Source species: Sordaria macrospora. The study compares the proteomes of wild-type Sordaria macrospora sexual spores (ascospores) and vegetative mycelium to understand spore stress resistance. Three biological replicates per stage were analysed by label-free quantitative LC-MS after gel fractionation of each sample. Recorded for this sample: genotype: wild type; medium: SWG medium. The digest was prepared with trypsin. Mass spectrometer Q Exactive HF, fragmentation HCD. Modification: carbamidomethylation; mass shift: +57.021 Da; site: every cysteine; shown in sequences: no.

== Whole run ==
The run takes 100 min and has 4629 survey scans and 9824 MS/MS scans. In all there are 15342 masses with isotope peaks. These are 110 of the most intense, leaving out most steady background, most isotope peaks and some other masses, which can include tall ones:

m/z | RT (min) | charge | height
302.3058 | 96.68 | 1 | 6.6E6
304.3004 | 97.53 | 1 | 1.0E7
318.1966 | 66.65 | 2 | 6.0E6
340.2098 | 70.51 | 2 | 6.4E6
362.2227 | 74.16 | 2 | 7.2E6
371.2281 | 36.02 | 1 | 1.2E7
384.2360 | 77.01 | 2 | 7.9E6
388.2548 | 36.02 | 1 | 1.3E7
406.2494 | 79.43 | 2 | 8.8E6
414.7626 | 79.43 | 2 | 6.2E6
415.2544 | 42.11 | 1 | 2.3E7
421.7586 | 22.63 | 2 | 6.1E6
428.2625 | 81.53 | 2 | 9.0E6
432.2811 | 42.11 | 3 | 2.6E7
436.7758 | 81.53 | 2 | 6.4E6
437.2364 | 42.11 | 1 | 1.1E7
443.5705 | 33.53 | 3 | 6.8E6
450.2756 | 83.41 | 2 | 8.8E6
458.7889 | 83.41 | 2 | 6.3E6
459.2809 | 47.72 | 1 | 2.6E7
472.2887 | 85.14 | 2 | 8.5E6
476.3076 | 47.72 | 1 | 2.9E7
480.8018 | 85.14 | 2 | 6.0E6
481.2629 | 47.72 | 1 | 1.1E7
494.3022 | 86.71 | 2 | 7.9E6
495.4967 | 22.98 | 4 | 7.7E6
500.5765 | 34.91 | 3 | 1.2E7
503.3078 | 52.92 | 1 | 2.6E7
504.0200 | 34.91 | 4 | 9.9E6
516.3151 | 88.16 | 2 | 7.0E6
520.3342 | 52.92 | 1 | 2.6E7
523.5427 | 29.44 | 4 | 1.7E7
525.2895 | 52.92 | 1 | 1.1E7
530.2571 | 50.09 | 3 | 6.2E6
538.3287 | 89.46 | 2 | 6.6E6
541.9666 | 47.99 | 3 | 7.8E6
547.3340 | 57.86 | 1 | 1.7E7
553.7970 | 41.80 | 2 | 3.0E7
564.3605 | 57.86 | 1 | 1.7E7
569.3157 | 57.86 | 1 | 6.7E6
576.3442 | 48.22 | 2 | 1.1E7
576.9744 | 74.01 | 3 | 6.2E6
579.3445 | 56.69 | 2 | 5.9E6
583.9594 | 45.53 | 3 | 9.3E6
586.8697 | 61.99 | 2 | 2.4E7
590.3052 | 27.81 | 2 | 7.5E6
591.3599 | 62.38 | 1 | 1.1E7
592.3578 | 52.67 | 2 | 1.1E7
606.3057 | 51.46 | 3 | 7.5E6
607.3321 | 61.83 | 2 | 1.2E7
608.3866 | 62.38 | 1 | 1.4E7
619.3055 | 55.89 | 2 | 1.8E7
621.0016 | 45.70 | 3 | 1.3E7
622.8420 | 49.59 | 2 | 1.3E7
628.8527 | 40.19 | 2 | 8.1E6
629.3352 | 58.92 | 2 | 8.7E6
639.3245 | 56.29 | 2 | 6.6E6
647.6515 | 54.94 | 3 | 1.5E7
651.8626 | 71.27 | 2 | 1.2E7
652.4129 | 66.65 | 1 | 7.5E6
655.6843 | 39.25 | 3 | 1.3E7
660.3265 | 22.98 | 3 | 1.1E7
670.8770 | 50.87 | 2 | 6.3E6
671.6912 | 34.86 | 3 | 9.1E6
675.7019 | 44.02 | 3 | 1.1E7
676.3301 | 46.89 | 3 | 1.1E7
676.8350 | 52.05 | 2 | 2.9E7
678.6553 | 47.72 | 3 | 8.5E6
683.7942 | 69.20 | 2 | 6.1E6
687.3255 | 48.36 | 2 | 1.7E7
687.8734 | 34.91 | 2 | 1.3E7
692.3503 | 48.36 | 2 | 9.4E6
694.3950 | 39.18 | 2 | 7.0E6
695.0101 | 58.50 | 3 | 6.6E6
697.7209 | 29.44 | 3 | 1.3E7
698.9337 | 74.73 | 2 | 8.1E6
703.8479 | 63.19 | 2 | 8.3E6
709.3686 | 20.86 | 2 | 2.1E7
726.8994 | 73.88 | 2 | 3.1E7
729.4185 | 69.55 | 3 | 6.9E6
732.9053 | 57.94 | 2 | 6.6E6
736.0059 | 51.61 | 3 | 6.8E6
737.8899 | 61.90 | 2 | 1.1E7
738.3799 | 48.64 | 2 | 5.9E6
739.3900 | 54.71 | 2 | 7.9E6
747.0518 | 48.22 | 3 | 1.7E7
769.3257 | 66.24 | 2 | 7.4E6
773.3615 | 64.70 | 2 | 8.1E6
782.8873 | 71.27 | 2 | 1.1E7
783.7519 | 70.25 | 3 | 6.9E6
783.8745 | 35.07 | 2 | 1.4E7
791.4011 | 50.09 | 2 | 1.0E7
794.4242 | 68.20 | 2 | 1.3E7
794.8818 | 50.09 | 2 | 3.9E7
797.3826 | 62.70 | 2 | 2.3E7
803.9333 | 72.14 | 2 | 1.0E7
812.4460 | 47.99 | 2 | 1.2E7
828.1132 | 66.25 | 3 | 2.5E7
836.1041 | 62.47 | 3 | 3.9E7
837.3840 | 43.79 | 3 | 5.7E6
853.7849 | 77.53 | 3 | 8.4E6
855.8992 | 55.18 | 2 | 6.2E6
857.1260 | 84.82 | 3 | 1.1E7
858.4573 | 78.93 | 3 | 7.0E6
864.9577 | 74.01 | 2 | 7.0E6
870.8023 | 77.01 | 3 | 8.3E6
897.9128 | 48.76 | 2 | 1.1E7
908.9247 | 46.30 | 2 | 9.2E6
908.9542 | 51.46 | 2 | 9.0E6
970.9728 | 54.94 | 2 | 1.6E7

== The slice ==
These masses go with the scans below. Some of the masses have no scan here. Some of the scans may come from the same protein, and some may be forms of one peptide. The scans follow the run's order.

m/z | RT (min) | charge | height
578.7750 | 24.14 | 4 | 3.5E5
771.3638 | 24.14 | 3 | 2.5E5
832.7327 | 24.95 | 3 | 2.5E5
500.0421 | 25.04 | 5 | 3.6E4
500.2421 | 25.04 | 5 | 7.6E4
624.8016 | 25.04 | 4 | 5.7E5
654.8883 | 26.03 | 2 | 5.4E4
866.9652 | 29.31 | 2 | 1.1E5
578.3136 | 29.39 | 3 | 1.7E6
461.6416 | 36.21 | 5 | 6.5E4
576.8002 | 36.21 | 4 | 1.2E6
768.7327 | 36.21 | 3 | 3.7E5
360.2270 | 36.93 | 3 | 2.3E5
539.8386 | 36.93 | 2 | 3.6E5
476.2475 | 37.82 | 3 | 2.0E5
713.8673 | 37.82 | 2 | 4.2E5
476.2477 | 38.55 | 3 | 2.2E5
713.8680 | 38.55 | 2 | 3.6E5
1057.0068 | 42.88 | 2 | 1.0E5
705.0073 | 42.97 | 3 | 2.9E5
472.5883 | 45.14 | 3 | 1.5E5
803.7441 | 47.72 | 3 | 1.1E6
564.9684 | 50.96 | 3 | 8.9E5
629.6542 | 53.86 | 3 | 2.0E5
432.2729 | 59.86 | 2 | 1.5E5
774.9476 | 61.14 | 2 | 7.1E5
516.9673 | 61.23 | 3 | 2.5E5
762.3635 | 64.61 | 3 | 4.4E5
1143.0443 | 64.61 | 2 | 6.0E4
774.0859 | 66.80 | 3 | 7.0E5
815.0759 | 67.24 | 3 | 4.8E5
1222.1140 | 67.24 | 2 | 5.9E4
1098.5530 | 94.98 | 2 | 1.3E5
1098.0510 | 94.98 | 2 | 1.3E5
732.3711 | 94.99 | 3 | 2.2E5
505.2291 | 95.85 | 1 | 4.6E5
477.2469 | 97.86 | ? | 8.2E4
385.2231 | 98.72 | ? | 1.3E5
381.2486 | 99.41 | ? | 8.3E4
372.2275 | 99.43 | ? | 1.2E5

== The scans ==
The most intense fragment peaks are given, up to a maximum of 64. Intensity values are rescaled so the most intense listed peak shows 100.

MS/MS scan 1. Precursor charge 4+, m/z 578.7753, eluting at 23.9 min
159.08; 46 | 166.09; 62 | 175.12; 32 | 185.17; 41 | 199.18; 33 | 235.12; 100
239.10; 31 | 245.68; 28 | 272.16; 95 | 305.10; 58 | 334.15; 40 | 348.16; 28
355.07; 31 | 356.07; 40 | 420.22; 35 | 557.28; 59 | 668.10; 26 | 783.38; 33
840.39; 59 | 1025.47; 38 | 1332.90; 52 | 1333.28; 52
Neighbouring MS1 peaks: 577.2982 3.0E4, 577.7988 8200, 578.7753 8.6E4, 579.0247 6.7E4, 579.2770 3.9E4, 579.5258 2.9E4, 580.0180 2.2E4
Sequence: TGLVM[Oxidation]SLPHGYDGQGPEHSSAR
Probability correct: 0.90
From: Transketolase-like pyrimidine-binding domain-containing protein (SMACR_04160, A0A8S8ZP83)
Ion assignments: 159.08 = b2; 175.12 = y1; 272.16 = b3; 334.15 = internal-VM[Oxidation]S; 348.16 = internal-M[Oxidation]SL; 420.22 = y4; 557.28 = y5; 783.38 = y7; 840.39 = y8; 1025.47 = y10

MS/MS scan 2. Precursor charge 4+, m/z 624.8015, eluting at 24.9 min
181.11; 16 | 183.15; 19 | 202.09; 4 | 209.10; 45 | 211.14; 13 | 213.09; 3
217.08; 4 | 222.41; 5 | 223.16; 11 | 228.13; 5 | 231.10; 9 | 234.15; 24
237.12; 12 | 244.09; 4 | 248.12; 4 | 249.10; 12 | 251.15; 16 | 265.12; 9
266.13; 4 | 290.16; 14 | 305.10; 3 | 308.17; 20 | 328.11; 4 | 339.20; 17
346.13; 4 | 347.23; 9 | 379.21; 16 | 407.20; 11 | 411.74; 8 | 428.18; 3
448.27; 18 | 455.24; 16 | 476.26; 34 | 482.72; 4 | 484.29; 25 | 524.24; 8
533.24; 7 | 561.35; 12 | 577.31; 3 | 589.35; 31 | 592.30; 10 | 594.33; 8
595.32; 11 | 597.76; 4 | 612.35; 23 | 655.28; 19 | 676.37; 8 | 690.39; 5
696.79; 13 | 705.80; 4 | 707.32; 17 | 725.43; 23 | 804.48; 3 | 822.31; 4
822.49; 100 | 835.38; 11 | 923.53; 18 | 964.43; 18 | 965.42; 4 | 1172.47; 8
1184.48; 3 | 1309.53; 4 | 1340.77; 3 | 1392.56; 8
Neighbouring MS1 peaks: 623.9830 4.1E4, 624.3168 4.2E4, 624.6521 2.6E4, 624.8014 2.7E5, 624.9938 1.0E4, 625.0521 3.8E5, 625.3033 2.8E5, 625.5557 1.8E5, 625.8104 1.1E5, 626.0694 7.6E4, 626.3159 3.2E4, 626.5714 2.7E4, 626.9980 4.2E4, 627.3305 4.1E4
Sequence: HAVFHDQETEDTYTPLQHISK
Probability correct: 0.99
From: Transketolase-like pyrimidine-binding domain-containing protein (SMACR_04160, A0A8S8ZP83)
Ion assignments: 181.11 = a2; 183.15 = internal-PL-CO; 209.10 = b2; 211.14 = internal-PL; 213.09 = internal-ET-H2O; 217.08 = internal-DT; 223.16 = internal-HI-CO; 231.10 = internal-ET; 234.15 = y2; 237.12 = internal-TY-CO; 244.09 = internal-DQ; 251.15 = internal-HI; 265.12 = internal-TY; 266.13 = internal-QH; 290.16 = b3-H2O; 308.17 = b3; 328.11 = internal-TED-H2O; 339.20 = internal-PLQ; 346.13 = internal-TED; 347.23 = y3; 379.21 = internal-LQH; 411.74 = y7++; 455.24 = b4; 476.26 = internal-PLQH; 482.72 = b8++; 484.29 = y4; 524.24 = b9-H2O++; 533.24 = b9++; 589.35 = internal-PLQHI; 592.30 = b5; 594.33 = y10++; 595.32 = y5-NH3; 597.76 = b10++; 612.35 = y5; 655.28 = b11++; 676.37 = internal-PLQHIS; 696.79 = b12-H2O++; 705.80 = b12++; 707.32 = b6; 725.43 = y6; 804.48 = y7-H2O; 822.49 = y7; 835.38 = b7; 923.53 = y8; 964.43 = b8; 1309.53 = b11; 1392.56 = b12-H2O

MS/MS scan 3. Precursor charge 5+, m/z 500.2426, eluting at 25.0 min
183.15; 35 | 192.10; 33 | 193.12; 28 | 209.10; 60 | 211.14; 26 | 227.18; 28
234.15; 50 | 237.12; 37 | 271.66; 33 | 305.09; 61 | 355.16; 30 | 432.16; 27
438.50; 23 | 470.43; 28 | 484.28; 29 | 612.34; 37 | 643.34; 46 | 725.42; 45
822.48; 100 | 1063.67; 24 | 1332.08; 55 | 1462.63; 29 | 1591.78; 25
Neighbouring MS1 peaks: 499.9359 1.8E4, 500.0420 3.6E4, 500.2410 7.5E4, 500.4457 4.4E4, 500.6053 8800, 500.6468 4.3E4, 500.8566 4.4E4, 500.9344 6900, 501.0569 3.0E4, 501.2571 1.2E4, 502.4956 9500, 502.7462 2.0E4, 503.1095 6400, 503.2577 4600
Sequence: HAVFHDQETEDTYTPLQHISK via the M+1 peak
Probability correct: 0.85
From: Transketolase-like pyrimidine-binding domain-containing protein (SMACR_04160, A0A8S8ZP83)
Ion assignments: 209.10 = b2; 234.15 = y2; 484.28 = y4; 612.34 = y5; 725.42 = y6; 822.48 = y7

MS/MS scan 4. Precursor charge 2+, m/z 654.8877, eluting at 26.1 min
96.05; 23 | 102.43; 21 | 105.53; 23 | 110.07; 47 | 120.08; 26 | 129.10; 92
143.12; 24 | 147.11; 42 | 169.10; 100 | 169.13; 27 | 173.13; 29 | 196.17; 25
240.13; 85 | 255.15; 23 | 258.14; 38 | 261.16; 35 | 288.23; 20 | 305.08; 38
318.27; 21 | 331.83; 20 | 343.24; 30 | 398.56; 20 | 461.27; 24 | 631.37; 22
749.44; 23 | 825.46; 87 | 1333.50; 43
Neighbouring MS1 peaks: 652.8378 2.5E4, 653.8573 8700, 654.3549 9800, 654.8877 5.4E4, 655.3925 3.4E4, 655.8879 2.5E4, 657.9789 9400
Sequence: VTGLIGHAVSLNK
Probability correct: 0.99
From: Protein transport protein SEC23 (SMACR_04008, A0A8S8ZPE0)
Ion assignments: 110.07 = immonium H; 129.10 = y1-H2O; 147.11 = y1; 173.13 = a2; 240.13 = b3-H2O; 258.14 = b3; 261.16 = y2; 461.27 = y4; 631.37 = y6; 749.44 = b8; 825.46 = y8

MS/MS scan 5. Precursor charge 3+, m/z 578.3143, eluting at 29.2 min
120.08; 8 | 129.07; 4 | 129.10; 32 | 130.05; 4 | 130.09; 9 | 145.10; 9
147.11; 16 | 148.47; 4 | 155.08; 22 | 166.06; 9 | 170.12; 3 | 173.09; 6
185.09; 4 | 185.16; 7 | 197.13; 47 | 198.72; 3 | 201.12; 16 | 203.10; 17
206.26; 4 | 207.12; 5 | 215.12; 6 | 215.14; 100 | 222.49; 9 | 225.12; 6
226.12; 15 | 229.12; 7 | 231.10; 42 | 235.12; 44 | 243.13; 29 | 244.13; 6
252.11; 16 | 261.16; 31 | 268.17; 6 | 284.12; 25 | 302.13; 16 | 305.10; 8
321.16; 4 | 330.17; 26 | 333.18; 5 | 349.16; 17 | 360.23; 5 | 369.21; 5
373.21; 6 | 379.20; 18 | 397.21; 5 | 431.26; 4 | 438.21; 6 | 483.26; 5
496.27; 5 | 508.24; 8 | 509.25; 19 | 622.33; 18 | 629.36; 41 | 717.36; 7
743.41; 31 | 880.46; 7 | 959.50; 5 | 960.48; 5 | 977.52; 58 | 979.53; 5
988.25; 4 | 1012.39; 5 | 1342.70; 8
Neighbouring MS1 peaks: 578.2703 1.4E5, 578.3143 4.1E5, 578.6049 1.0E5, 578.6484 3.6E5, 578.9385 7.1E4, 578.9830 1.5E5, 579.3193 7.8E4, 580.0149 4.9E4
Sequence: ELATEVLPHNPTAVNK
Probability correct: 0.99
From: Transketolase-like pyrimidine-binding domain-containing protein (SMACR_04160, A0A8S8ZP83)
Ion assignments: 129.10 = y1-H2O; 130.09 = y1-NH3; 147.11 = y1; 215.14 = a2; 225.12 = b2-H2O; 243.13 = b2; 244.13 = y2-NH3; 261.16 = y2; 284.12 = internal-ATE-H2O; 302.13 = internal-ATE; 330.17 = internal-TEV; 349.16 = internal-PHN; 360.23 = y3; 369.21 = internal-PTAV; 397.21 = b4-H2O; 431.26 = y4; 483.26 = internal-PTAVN; 629.36 = y6; 743.41 = y7; 880.46 = y8; 959.50 = y9-H2O; 960.48 = y9-NH3; 977.52 = y9
Another precursor seems to contribute: SHAAAALVNFCEEADK/3 at m/z 578.27, with 333.18 = y3; 438.21 = b5; 509.25 = b6; 622.33 = b7

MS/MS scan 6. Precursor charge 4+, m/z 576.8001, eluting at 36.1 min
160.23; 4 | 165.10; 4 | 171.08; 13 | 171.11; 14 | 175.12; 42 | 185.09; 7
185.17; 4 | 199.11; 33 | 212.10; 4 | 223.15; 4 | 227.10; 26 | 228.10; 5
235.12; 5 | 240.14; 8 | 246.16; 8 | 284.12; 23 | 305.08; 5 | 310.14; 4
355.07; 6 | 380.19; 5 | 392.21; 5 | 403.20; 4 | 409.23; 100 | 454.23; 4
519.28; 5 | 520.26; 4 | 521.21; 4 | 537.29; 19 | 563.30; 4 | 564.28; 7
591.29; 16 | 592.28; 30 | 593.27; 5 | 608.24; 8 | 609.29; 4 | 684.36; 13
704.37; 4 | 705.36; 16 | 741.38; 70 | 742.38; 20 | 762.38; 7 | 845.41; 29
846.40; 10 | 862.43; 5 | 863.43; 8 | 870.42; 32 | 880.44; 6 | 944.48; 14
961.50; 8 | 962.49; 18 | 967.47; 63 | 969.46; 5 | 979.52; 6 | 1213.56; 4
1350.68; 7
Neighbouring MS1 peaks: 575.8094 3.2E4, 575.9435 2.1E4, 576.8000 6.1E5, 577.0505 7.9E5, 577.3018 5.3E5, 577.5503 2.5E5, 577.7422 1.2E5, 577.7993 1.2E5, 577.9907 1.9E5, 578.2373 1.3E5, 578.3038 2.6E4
Sequence: QTLEHIGTVIGSTPEGFQPHR
Probability correct: 0.99
From: Transketolase-like pyrimidine-binding domain-containing protein (SMACR_04160, A0A8S8ZP83)
Ion assignments: 171.11 = internal-IG; 175.12 = y1; 199.11 = internal-TP; 212.10 = b2-H2O; 227.10 = internal-PE; 235.12 = internal-PH; 284.12 = internal-PEG; 380.19 = internal-LEH; 392.21 = y3-NH3; 409.23 = y3; 454.23 = b4-H2O; 519.28 = y4-H2O; 520.26 = y4-NH3; 537.29 = y4; 591.29 = b5-H2O; 592.28 = b5-NH3; 609.29 = b5; 684.36 = y5; 704.37 = b6-H2O; 705.36 = b6-NH3; 741.38 = y6; 762.38 = b7-NH3; 862.43 = b8-H2O; 863.43 = b8-NH3; 870.42 = y7; 880.44 = b8; 961.50 = b9-H2O; 962.49 = b9-NH3; 967.47 = y8; 979.52 = b9

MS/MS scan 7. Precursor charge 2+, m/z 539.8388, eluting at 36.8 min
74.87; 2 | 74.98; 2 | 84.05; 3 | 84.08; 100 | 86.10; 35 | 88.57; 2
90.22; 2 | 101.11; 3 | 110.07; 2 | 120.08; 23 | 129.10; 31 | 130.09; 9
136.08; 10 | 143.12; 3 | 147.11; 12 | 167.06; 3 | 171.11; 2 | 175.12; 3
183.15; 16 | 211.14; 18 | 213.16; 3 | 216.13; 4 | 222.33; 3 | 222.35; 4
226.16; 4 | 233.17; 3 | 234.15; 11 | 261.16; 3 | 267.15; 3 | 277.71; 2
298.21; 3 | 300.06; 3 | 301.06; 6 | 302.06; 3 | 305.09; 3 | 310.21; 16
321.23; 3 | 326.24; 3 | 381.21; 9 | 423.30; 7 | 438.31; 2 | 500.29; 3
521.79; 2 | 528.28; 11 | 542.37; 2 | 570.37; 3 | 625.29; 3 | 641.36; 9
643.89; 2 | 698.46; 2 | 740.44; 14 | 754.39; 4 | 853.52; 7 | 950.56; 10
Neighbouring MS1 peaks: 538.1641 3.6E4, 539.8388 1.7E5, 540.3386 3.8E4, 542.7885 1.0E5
Sequence: KPLVIFFSK
Probability correct: 0.99
From: Transketolase-like pyrimidine-binding domain-containing protein (SMACR_04160, A0A8S8ZP83)
Ion assignments: 84.08 = immonium K-NH3; 86.10 = immonium L/I; 101.11 = a1; 120.08 = immonium F; 129.10 = y1-H2O; 130.09 = y1-NH3; 147.11 = y1; 211.14 = b4-NH3++; 213.16 = internal-LV; 216.13 = y2-H2O; 226.16 = b2; 233.17 = internal-IF-CO; 234.15 = y2; 261.16 = internal-IF; 310.21 = internal-PLV; 321.23 = b3-H2O; 326.24 = internal-LVI; 381.21 = y3; 423.30 = internal-PLVI; 438.31 = b4; 528.28 = y4; 570.37 = internal-PLVIF; 641.36 = y5; 698.46 = b6; 740.44 = y6; 853.52 = y7; 950.56 = y8

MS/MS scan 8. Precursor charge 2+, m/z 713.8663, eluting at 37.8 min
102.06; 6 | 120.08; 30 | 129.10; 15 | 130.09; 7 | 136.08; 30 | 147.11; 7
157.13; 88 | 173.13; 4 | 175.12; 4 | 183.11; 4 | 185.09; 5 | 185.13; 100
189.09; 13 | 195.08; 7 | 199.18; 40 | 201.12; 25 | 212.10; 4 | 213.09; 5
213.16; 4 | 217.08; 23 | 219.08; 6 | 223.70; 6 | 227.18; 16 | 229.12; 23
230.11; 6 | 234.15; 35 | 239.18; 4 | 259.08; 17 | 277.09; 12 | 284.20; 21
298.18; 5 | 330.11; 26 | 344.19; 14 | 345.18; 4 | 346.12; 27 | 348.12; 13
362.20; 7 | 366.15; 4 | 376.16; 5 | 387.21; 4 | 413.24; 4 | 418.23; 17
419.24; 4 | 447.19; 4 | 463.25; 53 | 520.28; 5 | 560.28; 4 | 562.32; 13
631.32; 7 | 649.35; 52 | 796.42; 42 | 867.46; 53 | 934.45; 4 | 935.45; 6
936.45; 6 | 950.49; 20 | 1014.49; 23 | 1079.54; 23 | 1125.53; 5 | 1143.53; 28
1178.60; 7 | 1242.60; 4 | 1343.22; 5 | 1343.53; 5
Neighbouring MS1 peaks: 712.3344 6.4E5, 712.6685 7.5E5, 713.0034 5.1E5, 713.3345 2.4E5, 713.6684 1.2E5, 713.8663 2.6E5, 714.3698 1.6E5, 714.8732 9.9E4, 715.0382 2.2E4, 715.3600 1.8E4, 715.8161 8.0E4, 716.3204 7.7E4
Sequence: ALVEM[Oxidation]AFSVTQSK
Probability correct: 0.99
From: Transketolase-like pyrimidine-binding domain-containing protein (SMACR_04160, A0A8S8ZP83)
Ion assignments: 102.06 = immonium E; 120.08 = immonium F; 129.10 = y1-H2O; 130.09 = y1-NH3; 147.11 = y1; 157.13 = a2; 173.13 = internal-VT-CO; 183.11 = internal-VT-H2O; 185.13 = b2; 201.12 = internal-VT; 212.10 = internal-TQ-H2O; 213.16 = internal-LV; 219.08 = internal-M[Oxidation]A; 229.12 = internal-VE; 230.11 = internal-TQ; 234.15 = y2; 259.08 = internal-EM[Oxidation]-H2O; 277.09 = internal-EM[Oxidation]; 284.20 = b3; 330.11 = internal-EM[Oxidation]A-H2O; 344.19 = y3-H2O; 345.18 = y3-NH3; 348.12 = internal-EM[Oxidation]A; 362.20 = y3; 366.15 = internal-M[Oxidation]AF; 376.16 = internal-VEM[Oxidation]; 413.24 = b4; 447.19 = internal-VEM[Oxidation]A; 463.25 = y4; 560.28 = b5; 562.32 = y5; 631.32 = b6; 649.35 = y6; 796.42 = y7; 867.46 = y8; 950.49 = y9-CH4SO; 1014.49 = y9; 1079.54 = y10-CH4SO; 1125.53 = y10-H2O; 1143.53 = y10; 1242.60 = y11

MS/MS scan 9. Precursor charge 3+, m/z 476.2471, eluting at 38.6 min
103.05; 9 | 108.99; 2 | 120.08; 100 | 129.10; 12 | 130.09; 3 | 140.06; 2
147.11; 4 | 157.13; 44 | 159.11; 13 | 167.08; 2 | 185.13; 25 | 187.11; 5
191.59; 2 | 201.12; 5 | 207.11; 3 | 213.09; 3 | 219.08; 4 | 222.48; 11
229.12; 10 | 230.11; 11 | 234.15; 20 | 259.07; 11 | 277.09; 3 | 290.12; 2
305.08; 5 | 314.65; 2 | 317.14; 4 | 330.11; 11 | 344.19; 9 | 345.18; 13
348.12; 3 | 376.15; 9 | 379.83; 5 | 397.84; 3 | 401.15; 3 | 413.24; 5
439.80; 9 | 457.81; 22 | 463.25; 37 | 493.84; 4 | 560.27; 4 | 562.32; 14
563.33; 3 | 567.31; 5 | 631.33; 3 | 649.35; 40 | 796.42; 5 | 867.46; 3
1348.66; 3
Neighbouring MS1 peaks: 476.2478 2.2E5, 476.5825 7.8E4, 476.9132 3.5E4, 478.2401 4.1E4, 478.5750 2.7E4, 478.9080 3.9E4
The same neutral mass as scan 8, at another charge. Shared peaks include scan 8's b5, y1, y2, y4, y5, y6, y7 and y8.
Sequence: ALVEM[Oxidation]AFSVTQSK
Probability correct: 0.99
From: Transketolase-like pyrimidine-binding domain-containing protein (SMACR_04160, A0A8S8ZP83)
Ion assignments: 120.08 = immonium F; 129.10 = y1-H2O; 130.09 = y1-NH3; 147.11 = y1; 157.13 = a2; 159.11 = internal-SV-CO; 185.13 = b2; 187.11 = internal-SV; 201.12 = internal-VT; 219.08 = internal-M[Oxidation]A; 229.12 = internal-VE; 230.11 = internal-TQ; 234.15 = y2; 259.07 = internal-EM[Oxidation]-H2O; 277.09 = internal-EM[Oxidation]; 317.14 = internal-TQS; 330.11 = internal-EM[Oxidation]A-H2O; 344.19 = y3-H2O; 345.18 = y3-NH3; 348.12 = internal-EM[Oxidation]A; 376.15 = internal-VEM[Oxidation]; 413.24 = b4; 463.25 = y4; 560.27 = b5; 562.32 = y5; 567.31 = b6-CH4SO; 649.35 = y6; 796.42 = y7; 867.46 = y8

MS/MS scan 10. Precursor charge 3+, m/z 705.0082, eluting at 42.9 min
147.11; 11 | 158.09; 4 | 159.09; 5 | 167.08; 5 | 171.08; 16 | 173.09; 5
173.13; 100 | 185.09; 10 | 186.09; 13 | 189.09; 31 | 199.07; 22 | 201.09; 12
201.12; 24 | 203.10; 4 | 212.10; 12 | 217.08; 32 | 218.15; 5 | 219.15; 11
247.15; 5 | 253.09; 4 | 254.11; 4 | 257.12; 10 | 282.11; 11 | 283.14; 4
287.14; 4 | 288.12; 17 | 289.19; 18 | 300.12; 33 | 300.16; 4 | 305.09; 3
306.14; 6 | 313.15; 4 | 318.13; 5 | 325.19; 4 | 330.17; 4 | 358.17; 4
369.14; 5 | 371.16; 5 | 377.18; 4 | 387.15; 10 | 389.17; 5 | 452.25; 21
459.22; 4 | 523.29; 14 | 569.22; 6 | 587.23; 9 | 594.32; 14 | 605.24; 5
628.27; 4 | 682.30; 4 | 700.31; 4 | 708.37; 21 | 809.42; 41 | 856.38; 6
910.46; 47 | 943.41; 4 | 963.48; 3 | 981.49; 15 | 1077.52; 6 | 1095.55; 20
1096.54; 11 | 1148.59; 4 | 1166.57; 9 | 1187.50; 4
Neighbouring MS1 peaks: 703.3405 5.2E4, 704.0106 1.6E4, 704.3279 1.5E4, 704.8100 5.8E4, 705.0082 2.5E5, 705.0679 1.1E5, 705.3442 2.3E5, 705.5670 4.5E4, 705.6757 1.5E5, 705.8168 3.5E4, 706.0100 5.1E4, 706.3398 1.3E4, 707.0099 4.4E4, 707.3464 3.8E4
Sequence: DTTSEALGTAANATTNAAYAAK
Probability correct: 0.99
From: Uncharacterized protein (SMACR_06292, A0A8S8ZWH9)
Ion assignments: 147.11 = y1; 158.09 = internal-AN-CO; 173.09 = internal-TA; 185.09 = internal-TT-H2O; 186.09 = internal-AN; 189.09 = a2; 199.07 = b2-H2O; 201.09 = internal-EA; 201.12 = y2-NH3; 203.10 = internal-TT; 217.08 = b2; 218.15 = y2; 257.12 = internal-AAN; 287.14 = internal-NAT; 288.12 = internal-SEA; 289.19 = y3; 300.12 = b3-H2O; 306.14 = internal-AAY; 318.13 = b3; 358.17 = internal-TAAN; 377.18 = internal-AAYA; 387.15 = b4-H2O; 389.17 = internal-TSEA; 452.25 = y4; 523.29 = y5; 587.23 = b6-H2O; 594.32 = y6; 605.24 = b6; 700.31 = b7-H2O; 708.37 = y7; 809.42 = y8; 910.46 = y9; 963.48 = y10-H2O; 981.49 = y10; 1077.52 = y11-H2O; 1095.55 = y11; 1166.57 = y12

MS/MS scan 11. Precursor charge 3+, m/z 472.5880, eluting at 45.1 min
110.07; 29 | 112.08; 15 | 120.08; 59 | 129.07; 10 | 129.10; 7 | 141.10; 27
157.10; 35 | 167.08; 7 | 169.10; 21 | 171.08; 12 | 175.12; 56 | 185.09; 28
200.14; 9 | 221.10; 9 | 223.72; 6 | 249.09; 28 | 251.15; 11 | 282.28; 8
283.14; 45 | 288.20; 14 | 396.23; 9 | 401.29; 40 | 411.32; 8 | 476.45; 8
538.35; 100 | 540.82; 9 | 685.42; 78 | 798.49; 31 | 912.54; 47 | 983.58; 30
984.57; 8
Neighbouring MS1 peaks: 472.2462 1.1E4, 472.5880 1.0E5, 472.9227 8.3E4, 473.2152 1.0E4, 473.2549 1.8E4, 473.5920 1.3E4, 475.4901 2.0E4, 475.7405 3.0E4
Sequence: M[Oxidation]TSPANLFHILR
Probability correct: 0.99
From: Transketolase-like pyrimidine-binding domain-containing protein (SMACR_04160, A0A8S8ZP83)
Ion assignments: 110.07 = immonium H; 120.08 = immonium F; 141.10 = internal-PA-CO; 169.10 = internal-PA; 175.12 = y1; 185.09 = b2-CH4SO; 221.10 = a2; 249.09 = b2; 251.15 = internal-HI; 283.14 = internal-PAN; 288.20 = y2; 401.29 = y3; 538.35 = y4; 540.82 = y9++; 685.42 = y5; 798.49 = y6; 912.54 = y7; 983.58 = y8

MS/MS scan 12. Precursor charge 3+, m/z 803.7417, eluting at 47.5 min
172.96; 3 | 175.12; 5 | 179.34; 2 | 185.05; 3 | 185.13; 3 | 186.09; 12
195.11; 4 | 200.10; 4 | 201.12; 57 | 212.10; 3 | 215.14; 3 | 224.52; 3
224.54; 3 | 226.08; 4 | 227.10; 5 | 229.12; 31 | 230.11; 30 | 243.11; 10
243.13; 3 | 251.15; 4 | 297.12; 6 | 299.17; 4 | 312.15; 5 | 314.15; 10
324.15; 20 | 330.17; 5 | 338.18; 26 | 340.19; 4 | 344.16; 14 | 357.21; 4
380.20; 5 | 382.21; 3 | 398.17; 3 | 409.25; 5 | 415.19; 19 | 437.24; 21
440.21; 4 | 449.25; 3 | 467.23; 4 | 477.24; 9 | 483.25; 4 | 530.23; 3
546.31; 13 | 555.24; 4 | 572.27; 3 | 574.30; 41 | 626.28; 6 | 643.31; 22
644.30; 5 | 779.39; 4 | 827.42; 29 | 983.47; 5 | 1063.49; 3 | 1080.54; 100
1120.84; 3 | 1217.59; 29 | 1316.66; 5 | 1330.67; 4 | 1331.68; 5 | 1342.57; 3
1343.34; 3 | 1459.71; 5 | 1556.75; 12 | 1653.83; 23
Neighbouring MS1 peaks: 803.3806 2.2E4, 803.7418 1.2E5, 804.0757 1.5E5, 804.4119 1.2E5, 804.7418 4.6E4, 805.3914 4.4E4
Sequence: DITQNAIPPELHPSNTTIEYR
Probability correct: 0.99
From: Protein transport protein SEC23 (SMACR_04008, A0A8S8ZPE0)
Ion assignments: 175.12 = y1; 185.13 = internal-AI; 186.09 = internal-NA; 195.11 = internal-PP; 201.12 = a2; 212.10 = internal-TQ-H2O; 215.14 = internal-IT; 227.10 = internal-PE; 229.12 = b2; 230.11 = internal-TQ; 243.11 = internal-QN; 243.13 = internal-EL; 251.15 = internal-LH; 299.17 = internal-NAI; 312.15 = b3-H2O; 314.15 = internal-QNA; 324.15 = internal-PPE; 330.17 = b3; 338.18 = y2; 340.19 = internal-PEL; 344.16 = internal-TQN; 380.20 = internal-ELH; 415.19 = internal-TQNA; 437.24 = internal-IPPE; 440.21 = b4-H2O; 467.23 = y3; 477.24 = internal-PELH; 555.24 = b5-NH3; 572.27 = b5; 574.30 = internal-PPELH; 626.28 = b6-NH3; 643.31 = b6; 827.42 = y14++; 983.47 = y8; 1080.54 = y9; 1217.59 = y10; 1330.67 = y11; 1331.68 = y11 isotope; 1459.71 = y12; 1556.75 = y13; 1653.83 = y14

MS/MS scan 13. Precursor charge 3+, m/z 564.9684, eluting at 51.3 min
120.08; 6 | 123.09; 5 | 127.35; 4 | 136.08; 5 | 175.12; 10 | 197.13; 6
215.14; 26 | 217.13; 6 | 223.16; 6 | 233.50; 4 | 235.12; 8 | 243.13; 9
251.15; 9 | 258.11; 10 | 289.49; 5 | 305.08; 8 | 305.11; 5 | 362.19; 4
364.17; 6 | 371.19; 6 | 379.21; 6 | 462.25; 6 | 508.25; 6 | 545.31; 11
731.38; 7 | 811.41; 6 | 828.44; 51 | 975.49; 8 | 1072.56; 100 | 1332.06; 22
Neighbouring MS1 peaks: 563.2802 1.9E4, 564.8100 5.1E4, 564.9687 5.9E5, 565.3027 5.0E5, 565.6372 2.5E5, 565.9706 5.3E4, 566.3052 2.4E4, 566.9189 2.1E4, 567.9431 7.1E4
Sequence: IEQLHPFPWEQLR
Probability correct: 0.99
From: Transketolase-like pyrimidine-binding domain-containing protein (SMACR_04160, A0A8S8ZP83)
Ion assignments: 120.08 = immonium F; 175.12 = y1; 215.14 = a2; 223.16 = internal-LH-CO; 235.12 = internal-HP; 243.13 = b2; 251.15 = internal-LH; 258.11 = internal-EQ; 371.19 = b3; 379.21 = internal-QLH; 545.31 = y4; 731.38 = y5; 811.41 = y6-NH3; 828.44 = y6; 975.49 = y7; 1072.56 = y8

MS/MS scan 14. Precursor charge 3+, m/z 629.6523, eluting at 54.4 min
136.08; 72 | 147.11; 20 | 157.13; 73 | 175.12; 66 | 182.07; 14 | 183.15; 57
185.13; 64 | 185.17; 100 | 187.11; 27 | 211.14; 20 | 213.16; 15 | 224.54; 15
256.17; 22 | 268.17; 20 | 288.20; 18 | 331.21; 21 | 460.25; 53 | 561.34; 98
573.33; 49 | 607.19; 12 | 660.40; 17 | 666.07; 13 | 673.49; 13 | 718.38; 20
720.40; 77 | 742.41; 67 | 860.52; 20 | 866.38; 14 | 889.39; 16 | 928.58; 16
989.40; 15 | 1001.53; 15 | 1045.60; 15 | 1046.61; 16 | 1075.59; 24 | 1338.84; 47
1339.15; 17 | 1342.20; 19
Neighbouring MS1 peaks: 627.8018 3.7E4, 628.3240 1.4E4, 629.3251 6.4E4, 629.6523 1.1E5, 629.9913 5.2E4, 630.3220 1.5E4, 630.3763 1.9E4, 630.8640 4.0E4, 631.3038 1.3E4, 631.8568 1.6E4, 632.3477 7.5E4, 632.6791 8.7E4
Sequence: unidentified

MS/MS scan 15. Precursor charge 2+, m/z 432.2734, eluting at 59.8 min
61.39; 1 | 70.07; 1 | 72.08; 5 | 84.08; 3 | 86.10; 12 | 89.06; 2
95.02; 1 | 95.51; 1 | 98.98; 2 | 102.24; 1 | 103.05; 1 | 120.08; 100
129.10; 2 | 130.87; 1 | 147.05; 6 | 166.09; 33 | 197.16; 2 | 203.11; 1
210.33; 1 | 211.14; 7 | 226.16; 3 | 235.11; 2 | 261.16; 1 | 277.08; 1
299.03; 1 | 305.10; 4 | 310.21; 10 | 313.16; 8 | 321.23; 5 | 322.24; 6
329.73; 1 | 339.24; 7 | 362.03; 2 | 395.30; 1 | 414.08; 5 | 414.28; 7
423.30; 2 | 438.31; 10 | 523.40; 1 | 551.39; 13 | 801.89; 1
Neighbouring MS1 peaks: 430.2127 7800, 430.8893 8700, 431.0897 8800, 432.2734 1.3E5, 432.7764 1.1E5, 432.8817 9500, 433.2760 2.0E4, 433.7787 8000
Against scan 7, the neutral mass is about 215.13 Da lighter. The peaks in common include scan 7's b2 and b4. Shifted by that mass: that scan's y3 to 166.09 (y1 here), y4 to 313.16 (y2 here).
Sequence: KPLVIFF
Probability correct: 0.95
From: Transketolase-like pyrimidine-binding domain-containing protein (SMACR_04160, A0A8S8ZP83)
Ion assignments: 70.07 = immonium P; 72.08 = immonium V; 84.08 = immonium K-NH3; 86.10 = immonium L/I; 120.08 = immonium F; 166.09 = y1; 211.14 = b4-NH3++; 226.16 = b2; 261.16 = internal-IF; 310.21 = internal-PLV; 313.16 = y2; 321.23 = b3-H2O; 339.24 = b3; 423.30 = internal-PLVI; 438.31 = b4; 523.40 = a5; 551.39 = b5

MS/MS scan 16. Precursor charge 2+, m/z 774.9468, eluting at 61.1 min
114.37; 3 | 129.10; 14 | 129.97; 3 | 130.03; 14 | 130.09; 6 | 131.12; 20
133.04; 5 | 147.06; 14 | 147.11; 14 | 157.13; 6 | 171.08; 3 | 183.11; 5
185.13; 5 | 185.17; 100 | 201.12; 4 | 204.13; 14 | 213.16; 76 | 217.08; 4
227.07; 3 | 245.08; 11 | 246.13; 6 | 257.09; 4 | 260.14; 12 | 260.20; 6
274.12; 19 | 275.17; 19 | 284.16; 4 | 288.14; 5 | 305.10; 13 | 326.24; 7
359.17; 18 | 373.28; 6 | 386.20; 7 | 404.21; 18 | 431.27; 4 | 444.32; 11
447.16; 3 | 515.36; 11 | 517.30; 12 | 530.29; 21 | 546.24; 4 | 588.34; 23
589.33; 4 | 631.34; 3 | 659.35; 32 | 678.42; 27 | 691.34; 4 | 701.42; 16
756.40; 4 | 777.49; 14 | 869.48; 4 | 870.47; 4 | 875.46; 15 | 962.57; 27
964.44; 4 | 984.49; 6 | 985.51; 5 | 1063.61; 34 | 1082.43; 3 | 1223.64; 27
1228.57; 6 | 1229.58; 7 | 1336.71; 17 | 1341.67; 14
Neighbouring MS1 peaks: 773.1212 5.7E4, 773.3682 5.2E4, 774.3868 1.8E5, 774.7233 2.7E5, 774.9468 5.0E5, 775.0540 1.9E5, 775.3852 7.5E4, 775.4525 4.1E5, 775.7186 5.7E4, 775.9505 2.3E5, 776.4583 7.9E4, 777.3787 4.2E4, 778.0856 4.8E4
Sequence: VILCTGQVYAALLK
Probability correct: 0.99
From: Transketolase-like pyrimidine-binding domain-containing protein (SMACR_04160, A0A8S8ZP83)
Ion assignments: 129.10 = y1-H2O; 130.09 = y1-NH3; 133.04 = immonium C(cam); 147.11 = y1; 157.13 = internal-AL-CO; 185.13 = internal-AL; 185.17 = a2; 213.16 = b2; 246.13 = internal-LC-CO; 260.20 = y2; 274.12 = internal-LC; 326.24 = b3; 373.28 = y3; 386.20 = internal-TGQV; 444.32 = y4; 447.16 = internal-CTGQ; 515.36 = y5; 678.42 = y6; 777.49 = y7; 962.57 = y9; 1063.61 = y10; 1223.64 = y11; 1336.71 = y12

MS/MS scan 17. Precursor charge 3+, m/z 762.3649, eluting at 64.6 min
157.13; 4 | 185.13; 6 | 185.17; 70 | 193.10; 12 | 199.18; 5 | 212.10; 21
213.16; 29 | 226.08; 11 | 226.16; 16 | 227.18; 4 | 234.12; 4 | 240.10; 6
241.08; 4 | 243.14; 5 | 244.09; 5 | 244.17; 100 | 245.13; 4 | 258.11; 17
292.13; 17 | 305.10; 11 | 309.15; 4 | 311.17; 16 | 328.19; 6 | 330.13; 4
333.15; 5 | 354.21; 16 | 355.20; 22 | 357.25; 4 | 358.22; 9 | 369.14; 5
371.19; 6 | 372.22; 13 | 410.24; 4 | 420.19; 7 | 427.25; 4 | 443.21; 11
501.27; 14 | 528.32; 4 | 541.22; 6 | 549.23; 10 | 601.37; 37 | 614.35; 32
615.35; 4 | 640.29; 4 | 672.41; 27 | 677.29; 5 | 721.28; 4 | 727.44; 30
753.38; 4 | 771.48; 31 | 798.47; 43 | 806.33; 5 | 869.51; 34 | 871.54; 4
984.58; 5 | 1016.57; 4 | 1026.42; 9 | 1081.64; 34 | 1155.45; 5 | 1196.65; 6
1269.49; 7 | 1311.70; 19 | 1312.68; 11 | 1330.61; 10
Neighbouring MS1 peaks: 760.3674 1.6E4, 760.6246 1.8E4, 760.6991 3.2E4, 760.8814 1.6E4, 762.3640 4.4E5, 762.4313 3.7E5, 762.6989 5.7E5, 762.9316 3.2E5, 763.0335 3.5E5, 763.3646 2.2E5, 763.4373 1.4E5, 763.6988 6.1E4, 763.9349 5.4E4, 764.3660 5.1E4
Sequence: AGYQEQEGYENFAALLEQPK
Probability correct: 0.99
From: Protein transport protein SEC23 (SMACR_04008, A0A8S8ZPE0)
Ion assignments: 226.16 = y2-H2O; 244.17 = y2; 292.13 = b3; 333.15 = internal-NFA; 354.21 = y3-H2O; 355.20 = y3-NH3; 371.19 = internal-LEQ; 372.22 = y3; 420.19 = b4; 427.25 = internal-ALLE; 501.27 = y4; 549.23 = b5; 614.35 = y5; 677.29 = b6; 727.44 = y6; 798.47 = y7; 806.33 = b7; 869.51 = y8; 1016.57 = y9; 1026.42 = b9; 1155.45 = b10; 1269.49 = b11
Another precursor seems to contribute: LVDDPNVVAPFLPK/2 at m/z 762.43, with 213.16 = b2; 328.19 = b3; 357.25 = y3; 443.21 = b4; 601.37 = y5; 672.41 = y6; 753.38 = b7; 771.48 = y7; 984.58 = y9; 1081.64 = y10; 1311.70 = y12

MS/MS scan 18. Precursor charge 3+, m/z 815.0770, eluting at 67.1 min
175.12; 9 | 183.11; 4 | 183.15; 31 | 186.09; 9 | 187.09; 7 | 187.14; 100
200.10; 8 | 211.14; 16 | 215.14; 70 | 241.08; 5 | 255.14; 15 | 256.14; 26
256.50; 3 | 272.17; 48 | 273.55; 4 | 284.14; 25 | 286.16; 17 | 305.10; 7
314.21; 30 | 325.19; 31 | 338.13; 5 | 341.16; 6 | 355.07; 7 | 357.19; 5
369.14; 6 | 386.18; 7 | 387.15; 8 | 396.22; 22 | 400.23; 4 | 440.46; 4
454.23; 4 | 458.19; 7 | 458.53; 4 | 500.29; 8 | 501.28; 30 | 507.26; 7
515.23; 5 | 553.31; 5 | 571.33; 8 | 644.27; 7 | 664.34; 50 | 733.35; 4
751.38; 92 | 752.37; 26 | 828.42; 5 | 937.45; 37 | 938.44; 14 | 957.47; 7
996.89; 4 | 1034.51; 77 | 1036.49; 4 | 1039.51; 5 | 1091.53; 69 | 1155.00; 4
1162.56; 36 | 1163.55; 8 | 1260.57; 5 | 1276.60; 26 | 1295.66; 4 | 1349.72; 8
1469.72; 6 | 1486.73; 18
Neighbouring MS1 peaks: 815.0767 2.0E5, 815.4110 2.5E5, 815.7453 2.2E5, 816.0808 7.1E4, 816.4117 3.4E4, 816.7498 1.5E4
Sequence: TIVWAQEEPLNAGPWSYTQPR
Probability correct: 0.99
From: Transketolase-like pyrimidine-binding domain-containing protein (SMACR_04160, A0A8S8ZP83)
Ion assignments: 175.12 = y1; 183.15 = internal-PL-CO; 186.09 = internal-NA; 187.14 = a2; 200.10 = internal-AQ; 211.14 = internal-PL; 215.14 = b2; 255.14 = y2-NH3; 256.14 = internal-PW-CO; 272.17 = y2; 284.14 = internal-PW; 286.16 = internal-VW; 314.21 = b3; 325.19 = internal-PLN; 341.16 = internal-GPW; 357.19 = internal-VWA; 386.18 = internal-WAQ; 396.22 = internal-PLNA; 400.23 = y3; 454.23 = internal-EPLN; 458.19 = internal-AQEE; 500.29 = b4; 501.28 = y4; 515.23 = internal-WAQE; 553.31 = b5-H2O; 571.33 = b5; 664.34 = y5; 751.38 = y6; 828.42 = b7; 937.45 = y7; 957.47 = b8; 1034.51 = y8; 1091.53 = y9; 1162.56 = y10; 1276.60 = y11; 1469.72 = y13-NH3; 1486.73 = y13

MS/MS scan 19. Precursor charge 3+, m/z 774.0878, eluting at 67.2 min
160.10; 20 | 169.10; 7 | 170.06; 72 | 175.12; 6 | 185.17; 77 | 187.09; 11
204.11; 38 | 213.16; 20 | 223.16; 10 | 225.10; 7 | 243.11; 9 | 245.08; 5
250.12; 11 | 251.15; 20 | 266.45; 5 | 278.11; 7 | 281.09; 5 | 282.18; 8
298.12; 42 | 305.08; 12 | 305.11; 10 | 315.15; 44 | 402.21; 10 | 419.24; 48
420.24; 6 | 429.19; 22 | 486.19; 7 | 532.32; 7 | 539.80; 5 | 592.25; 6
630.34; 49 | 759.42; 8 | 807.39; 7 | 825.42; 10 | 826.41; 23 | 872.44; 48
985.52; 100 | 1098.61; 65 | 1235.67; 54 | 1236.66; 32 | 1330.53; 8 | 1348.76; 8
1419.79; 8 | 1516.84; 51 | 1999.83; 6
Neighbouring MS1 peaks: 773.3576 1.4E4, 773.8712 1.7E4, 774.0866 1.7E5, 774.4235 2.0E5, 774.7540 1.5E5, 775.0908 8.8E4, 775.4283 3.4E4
Sequence: LVWQNYPALHILNQPNPFR
Probability correct: 0.99
From: Rds1 protein (SMACR_08763, A0A8S8ZGN4)
Ion assignments: 169.10 = internal-PA; 175.12 = y1; 185.17 = a2; 213.16 = b2; 223.16 = internal-LH-CO; 243.11 = internal-QN; 250.12 = internal-NY-CO; 251.15 = internal-LH; 278.11 = internal-NY; 282.18 = internal-PAL; 315.15 = internal-WQ; 402.21 = y3-NH3; 419.24 = y3; 429.19 = internal-WQN; 532.32 = internal-PALHI; 592.25 = internal-WQNY; 630.34 = y5; 872.44 = y7; 985.52 = y8; 1098.61 = y9; 1235.67 = y10; 1348.76 = y11; 1419.79 = y12; 1516.84 = y13

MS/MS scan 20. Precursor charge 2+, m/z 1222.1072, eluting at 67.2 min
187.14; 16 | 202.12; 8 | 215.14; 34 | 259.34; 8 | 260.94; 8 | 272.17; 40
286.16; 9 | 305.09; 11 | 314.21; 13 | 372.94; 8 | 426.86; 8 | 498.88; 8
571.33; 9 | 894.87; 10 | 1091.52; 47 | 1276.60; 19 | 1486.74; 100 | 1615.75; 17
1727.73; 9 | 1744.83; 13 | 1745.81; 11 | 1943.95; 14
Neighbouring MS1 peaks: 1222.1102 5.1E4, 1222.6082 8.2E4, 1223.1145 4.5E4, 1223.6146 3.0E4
The same neutral mass as scan 18, at another charge and at about the same time. Shared peaks include that scan's b2, b3, b5, y2, y9, y11 and y13.
Sequence: TIVWAQEEPLNAGPWSYTQPR
Probability correct: 0.90
From: Transketolase-like pyrimidine-binding domain-containing protein (SMACR_04160, A0A8S8ZP83)
Ion assignments: 187.14 = a2; 215.14 = b2; 272.17 = y2; 286.16 = internal-VW; 314.21 = b3; 571.33 = b5; 1091.52 = y9; 1276.60 = y11; 1486.74 = y13; 1744.83 = y15; 1943.95 = y17

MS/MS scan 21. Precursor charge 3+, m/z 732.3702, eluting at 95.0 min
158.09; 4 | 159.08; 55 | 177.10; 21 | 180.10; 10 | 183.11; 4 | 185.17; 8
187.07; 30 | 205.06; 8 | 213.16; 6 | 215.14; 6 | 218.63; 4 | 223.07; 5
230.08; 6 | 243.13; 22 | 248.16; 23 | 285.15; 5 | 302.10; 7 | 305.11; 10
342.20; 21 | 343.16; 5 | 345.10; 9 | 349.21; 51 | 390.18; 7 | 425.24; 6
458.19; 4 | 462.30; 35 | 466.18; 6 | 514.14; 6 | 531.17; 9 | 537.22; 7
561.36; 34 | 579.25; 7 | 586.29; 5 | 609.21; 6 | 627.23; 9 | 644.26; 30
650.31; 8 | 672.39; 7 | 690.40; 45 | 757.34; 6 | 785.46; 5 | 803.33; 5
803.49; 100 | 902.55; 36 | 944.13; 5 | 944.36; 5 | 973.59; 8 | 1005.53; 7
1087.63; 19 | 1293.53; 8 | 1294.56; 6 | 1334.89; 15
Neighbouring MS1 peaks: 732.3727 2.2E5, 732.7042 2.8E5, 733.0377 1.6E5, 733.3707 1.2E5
Sequence: DADDNLLM[Oxidation]GFNAVLEVLTTK
Probability correct: 0.99
From: Protein transport protein SEC23 (SMACR_04008, A0A8S8ZPE0)
Ion assignments: 159.08 = a2; 185.17 = internal-VL-CO; 187.07 = b2; 205.06 = internal-M[Oxidation]G; 213.16 = internal-VL; 215.14 = internal-LT; 230.08 = internal-DN; 243.13 = internal-LE; 248.16 = y2; 285.15 = internal-NAV; 302.10 = b3; 342.20 = internal-VLE; 343.16 = internal-DNL; 345.10 = internal-DDN; 349.21 = y3; 390.18 = internal-GFNA; 458.19 = internal-DDNL; 462.30 = y4; 466.18 = internal-M[Oxidation]GFN; 514.14 = b5-NH3; 531.17 = b5; 561.36 = y5; 627.23 = b6-NH3; 644.26 = b6; 672.39 = y6-H2O; 690.40 = y6; 757.34 = b7; 785.46 = y7-H2O; 803.49 = y7; 902.55 = y8; 944.36 = b9-NH3; 973.59 = y9; 1087.63 = y10; 1293.53 = b12

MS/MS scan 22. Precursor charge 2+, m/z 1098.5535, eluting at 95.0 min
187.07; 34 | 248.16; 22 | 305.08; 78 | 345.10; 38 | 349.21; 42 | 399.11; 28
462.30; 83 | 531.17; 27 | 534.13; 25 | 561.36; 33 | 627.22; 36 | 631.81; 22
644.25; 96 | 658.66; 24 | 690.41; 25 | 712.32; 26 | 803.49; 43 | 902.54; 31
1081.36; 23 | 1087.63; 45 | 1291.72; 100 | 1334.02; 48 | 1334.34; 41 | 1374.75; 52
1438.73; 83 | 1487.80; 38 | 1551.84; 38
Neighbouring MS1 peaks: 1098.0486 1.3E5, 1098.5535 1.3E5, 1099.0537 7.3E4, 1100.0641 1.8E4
Sequence: DADDNLLM[Oxidation]GFNAVLEVLTTK via the M+1 peak
Probability correct: 0.99
From: Protein transport protein SEC23 (SMACR_04008, A0A8S8ZPE0)
Ion assignments: 187.07 = b2; 248.16 = y2; 345.10 = internal-DDN; 349.21 = y3; 399.11 = b4-H2O; 462.30 = y4; 531.17 = b5; 561.36 = y5; 627.22 = b6-NH3; 644.25 = b6; 690.41 = y6; 803.49 = y7; 902.54 = y8; 1087.63 = y10; 1291.72 = y12; 1551.84 = y14

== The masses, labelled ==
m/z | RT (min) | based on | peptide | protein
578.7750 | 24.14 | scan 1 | TGLVM[Oxidation]SLPHGYDGQGPEHSSAR | Transketolase-like pyrimidine-binding domain-containing protein (A0A8S8ZP83)
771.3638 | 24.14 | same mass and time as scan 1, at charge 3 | TGLVM[Oxidation]SLPHGYDGQGPEHSSAR | Transketolase-like pyrimidine-binding domain-containing protein (A0A8S8ZP83)
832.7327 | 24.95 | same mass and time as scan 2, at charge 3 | HAVFHDQETEDTYTPLQHISK | Transketolase-like pyrimidine-binding domain-containing protein (A0A8S8ZP83)
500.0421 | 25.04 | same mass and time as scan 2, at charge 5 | HAVFHDQETEDTYTPLQHISK | Transketolase-like pyrimidine-binding domain-containing protein (A0A8S8ZP83)
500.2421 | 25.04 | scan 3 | HAVFHDQETEDTYTPLQHISK via the M+1 peak | Transketolase-like pyrimidine-binding domain-containing protein (A0A8S8ZP83)
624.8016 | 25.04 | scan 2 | HAVFHDQETEDTYTPLQHISK | Transketolase-like pyrimidine-binding domain-containing protein (A0A8S8ZP83)
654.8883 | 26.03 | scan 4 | VTGLIGHAVSLNK | Protein transport protein SEC23 (A0A8S8ZPE0)
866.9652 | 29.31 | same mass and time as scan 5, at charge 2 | ELATEVLPHNPTAVNK | Transketolase-like pyrimidine-binding domain-containing protein (A0A8S8ZP83)
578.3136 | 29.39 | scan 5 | ELATEVLPHNPTAVNK | Transketolase-like pyrimidine-binding domain-containing protein (A0A8S8ZP83)
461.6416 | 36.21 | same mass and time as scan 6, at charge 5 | QTLEHIGTVIGSTPEGFQPHR | Transketolase-like pyrimidine-binding domain-containing protein (A0A8S8ZP83)
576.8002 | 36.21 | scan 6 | QTLEHIGTVIGSTPEGFQPHR | Transketolase-like pyrimidine-binding domain-containing protein (A0A8S8ZP83)
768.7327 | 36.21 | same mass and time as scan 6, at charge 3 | QTLEHIGTVIGSTPEGFQPHR | Transketolase-like pyrimidine-binding domain-containing protein (A0A8S8ZP83)
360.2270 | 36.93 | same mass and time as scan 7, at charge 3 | KPLVIFFSK | Transketolase-like pyrimidine-binding domain-containing protein (A0A8S8ZP83)
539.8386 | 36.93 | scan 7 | KPLVIFFSK | Transketolase-like pyrimidine-binding domain-containing protein (A0A8S8ZP83)
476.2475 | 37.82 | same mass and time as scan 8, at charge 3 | ALVEM[Oxidation]AFSVTQSK | Transketolase-like pyrimidine-binding domain-containing protein (A0A8S8ZP83)
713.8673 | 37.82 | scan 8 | ALVEM[Oxidation]AFSVTQSK | Transketolase-like pyrimidine-binding domain-containing protein (A0A8S8ZP83)
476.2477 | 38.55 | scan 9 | ALVEM[Oxidation]AFSVTQSK | Transketolase-like pyrimidine-binding domain-containing protein (A0A8S8ZP83)
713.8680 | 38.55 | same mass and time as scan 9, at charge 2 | ALVEM[Oxidation]AFSVTQSK | Transketolase-like pyrimidine-binding domain-containing protein (A0A8S8ZP83)
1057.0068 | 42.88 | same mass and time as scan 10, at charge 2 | DTTSEALGTAANATTNAAYAAK | Uncharacterized protein (A0A8S8ZWH9)
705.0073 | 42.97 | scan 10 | DTTSEALGTAANATTNAAYAAK | Uncharacterized protein (A0A8S8ZWH9)
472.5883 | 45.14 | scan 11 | M[Oxidation]TSPANLFHILR | Transketolase-like pyrimidine-binding domain-containing protein (A0A8S8ZP83)
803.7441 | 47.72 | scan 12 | DITQNAIPPELHPSNTTIEYR | Protein transport protein SEC23 (A0A8S8ZPE0)
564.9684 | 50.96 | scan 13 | IEQLHPFPWEQLR | Transketolase-like pyrimidine-binding domain-containing protein (A0A8S8ZP83)
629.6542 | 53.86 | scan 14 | unlabelled | -
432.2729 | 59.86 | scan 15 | KPLVIFF | Transketolase-like pyrimidine-binding domain-containing protein (A0A8S8ZP83)
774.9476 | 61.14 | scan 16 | VILCTGQVYAALLK | Transketolase-like pyrimidine-binding domain-containing protein (A0A8S8ZP83)
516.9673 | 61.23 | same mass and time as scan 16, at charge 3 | VILCTGQVYAALLK | Transketolase-like pyrimidine-binding domain-containing protein (A0A8S8ZP83)
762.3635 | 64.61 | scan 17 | AGYQEQEGYENFAALLEQPK | Protein transport protein SEC23 (A0A8S8ZPE0)
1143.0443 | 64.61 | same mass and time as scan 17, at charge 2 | AGYQEQEGYENFAALLEQPK | Protein transport protein SEC23 (A0A8S8ZPE0)
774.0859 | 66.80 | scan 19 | LVWQNYPALHILNQPNPFR | Rds1 protein (A0A8S8ZGN4)
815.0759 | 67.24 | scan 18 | TIVWAQEEPLNAGPWSYTQPR | Transketolase-like pyrimidine-binding domain-containing protein (A0A8S8ZP83)
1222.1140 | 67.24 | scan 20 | TIVWAQEEPLNAGPWSYTQPR | Transketolase-like pyrimidine-binding domain-containing protein (A0A8S8ZP83)
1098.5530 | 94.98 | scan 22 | DADDNLLM[Oxidation]GFNAVLEVLTTK via the M+1 peak | Protein transport protein SEC23 (A0A8S8ZPE0)
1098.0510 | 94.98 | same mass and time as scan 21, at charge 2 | DADDNLLM[Oxidation]GFNAVLEVLTTK | Protein transport protein SEC23 (A0A8S8ZPE0)
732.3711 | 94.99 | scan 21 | DADDNLLM[Oxidation]GFNAVLEVLTTK | Protein transport protein SEC23 (A0A8S8ZPE0)
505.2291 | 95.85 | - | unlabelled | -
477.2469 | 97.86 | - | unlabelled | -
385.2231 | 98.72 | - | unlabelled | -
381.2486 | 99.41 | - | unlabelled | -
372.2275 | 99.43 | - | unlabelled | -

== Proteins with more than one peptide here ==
- Scans 1, 2, 3, 5, 6, 7, 8, 9, 11, 13, 15, 16, 18 and 20: 11 peptides of Transketolase-like pyrimidine-binding domain-containing protein (SMACR_04160, A0A8S8ZP83). These scans cover residues 32-68, 123-143, 208-229, 264-275, 284-292, 336-349, 364-376, 387-407 and 448-460 of its 464 residues.
- Scans 4, 12, 17, 21 and 22: 4 peptides of Protein transport protein SEC23 (SMACR_04008, A0A8S8ZPE0). These scans cover residues 101-121, 397-416, 420-432 and 676-695 of its 775 residues.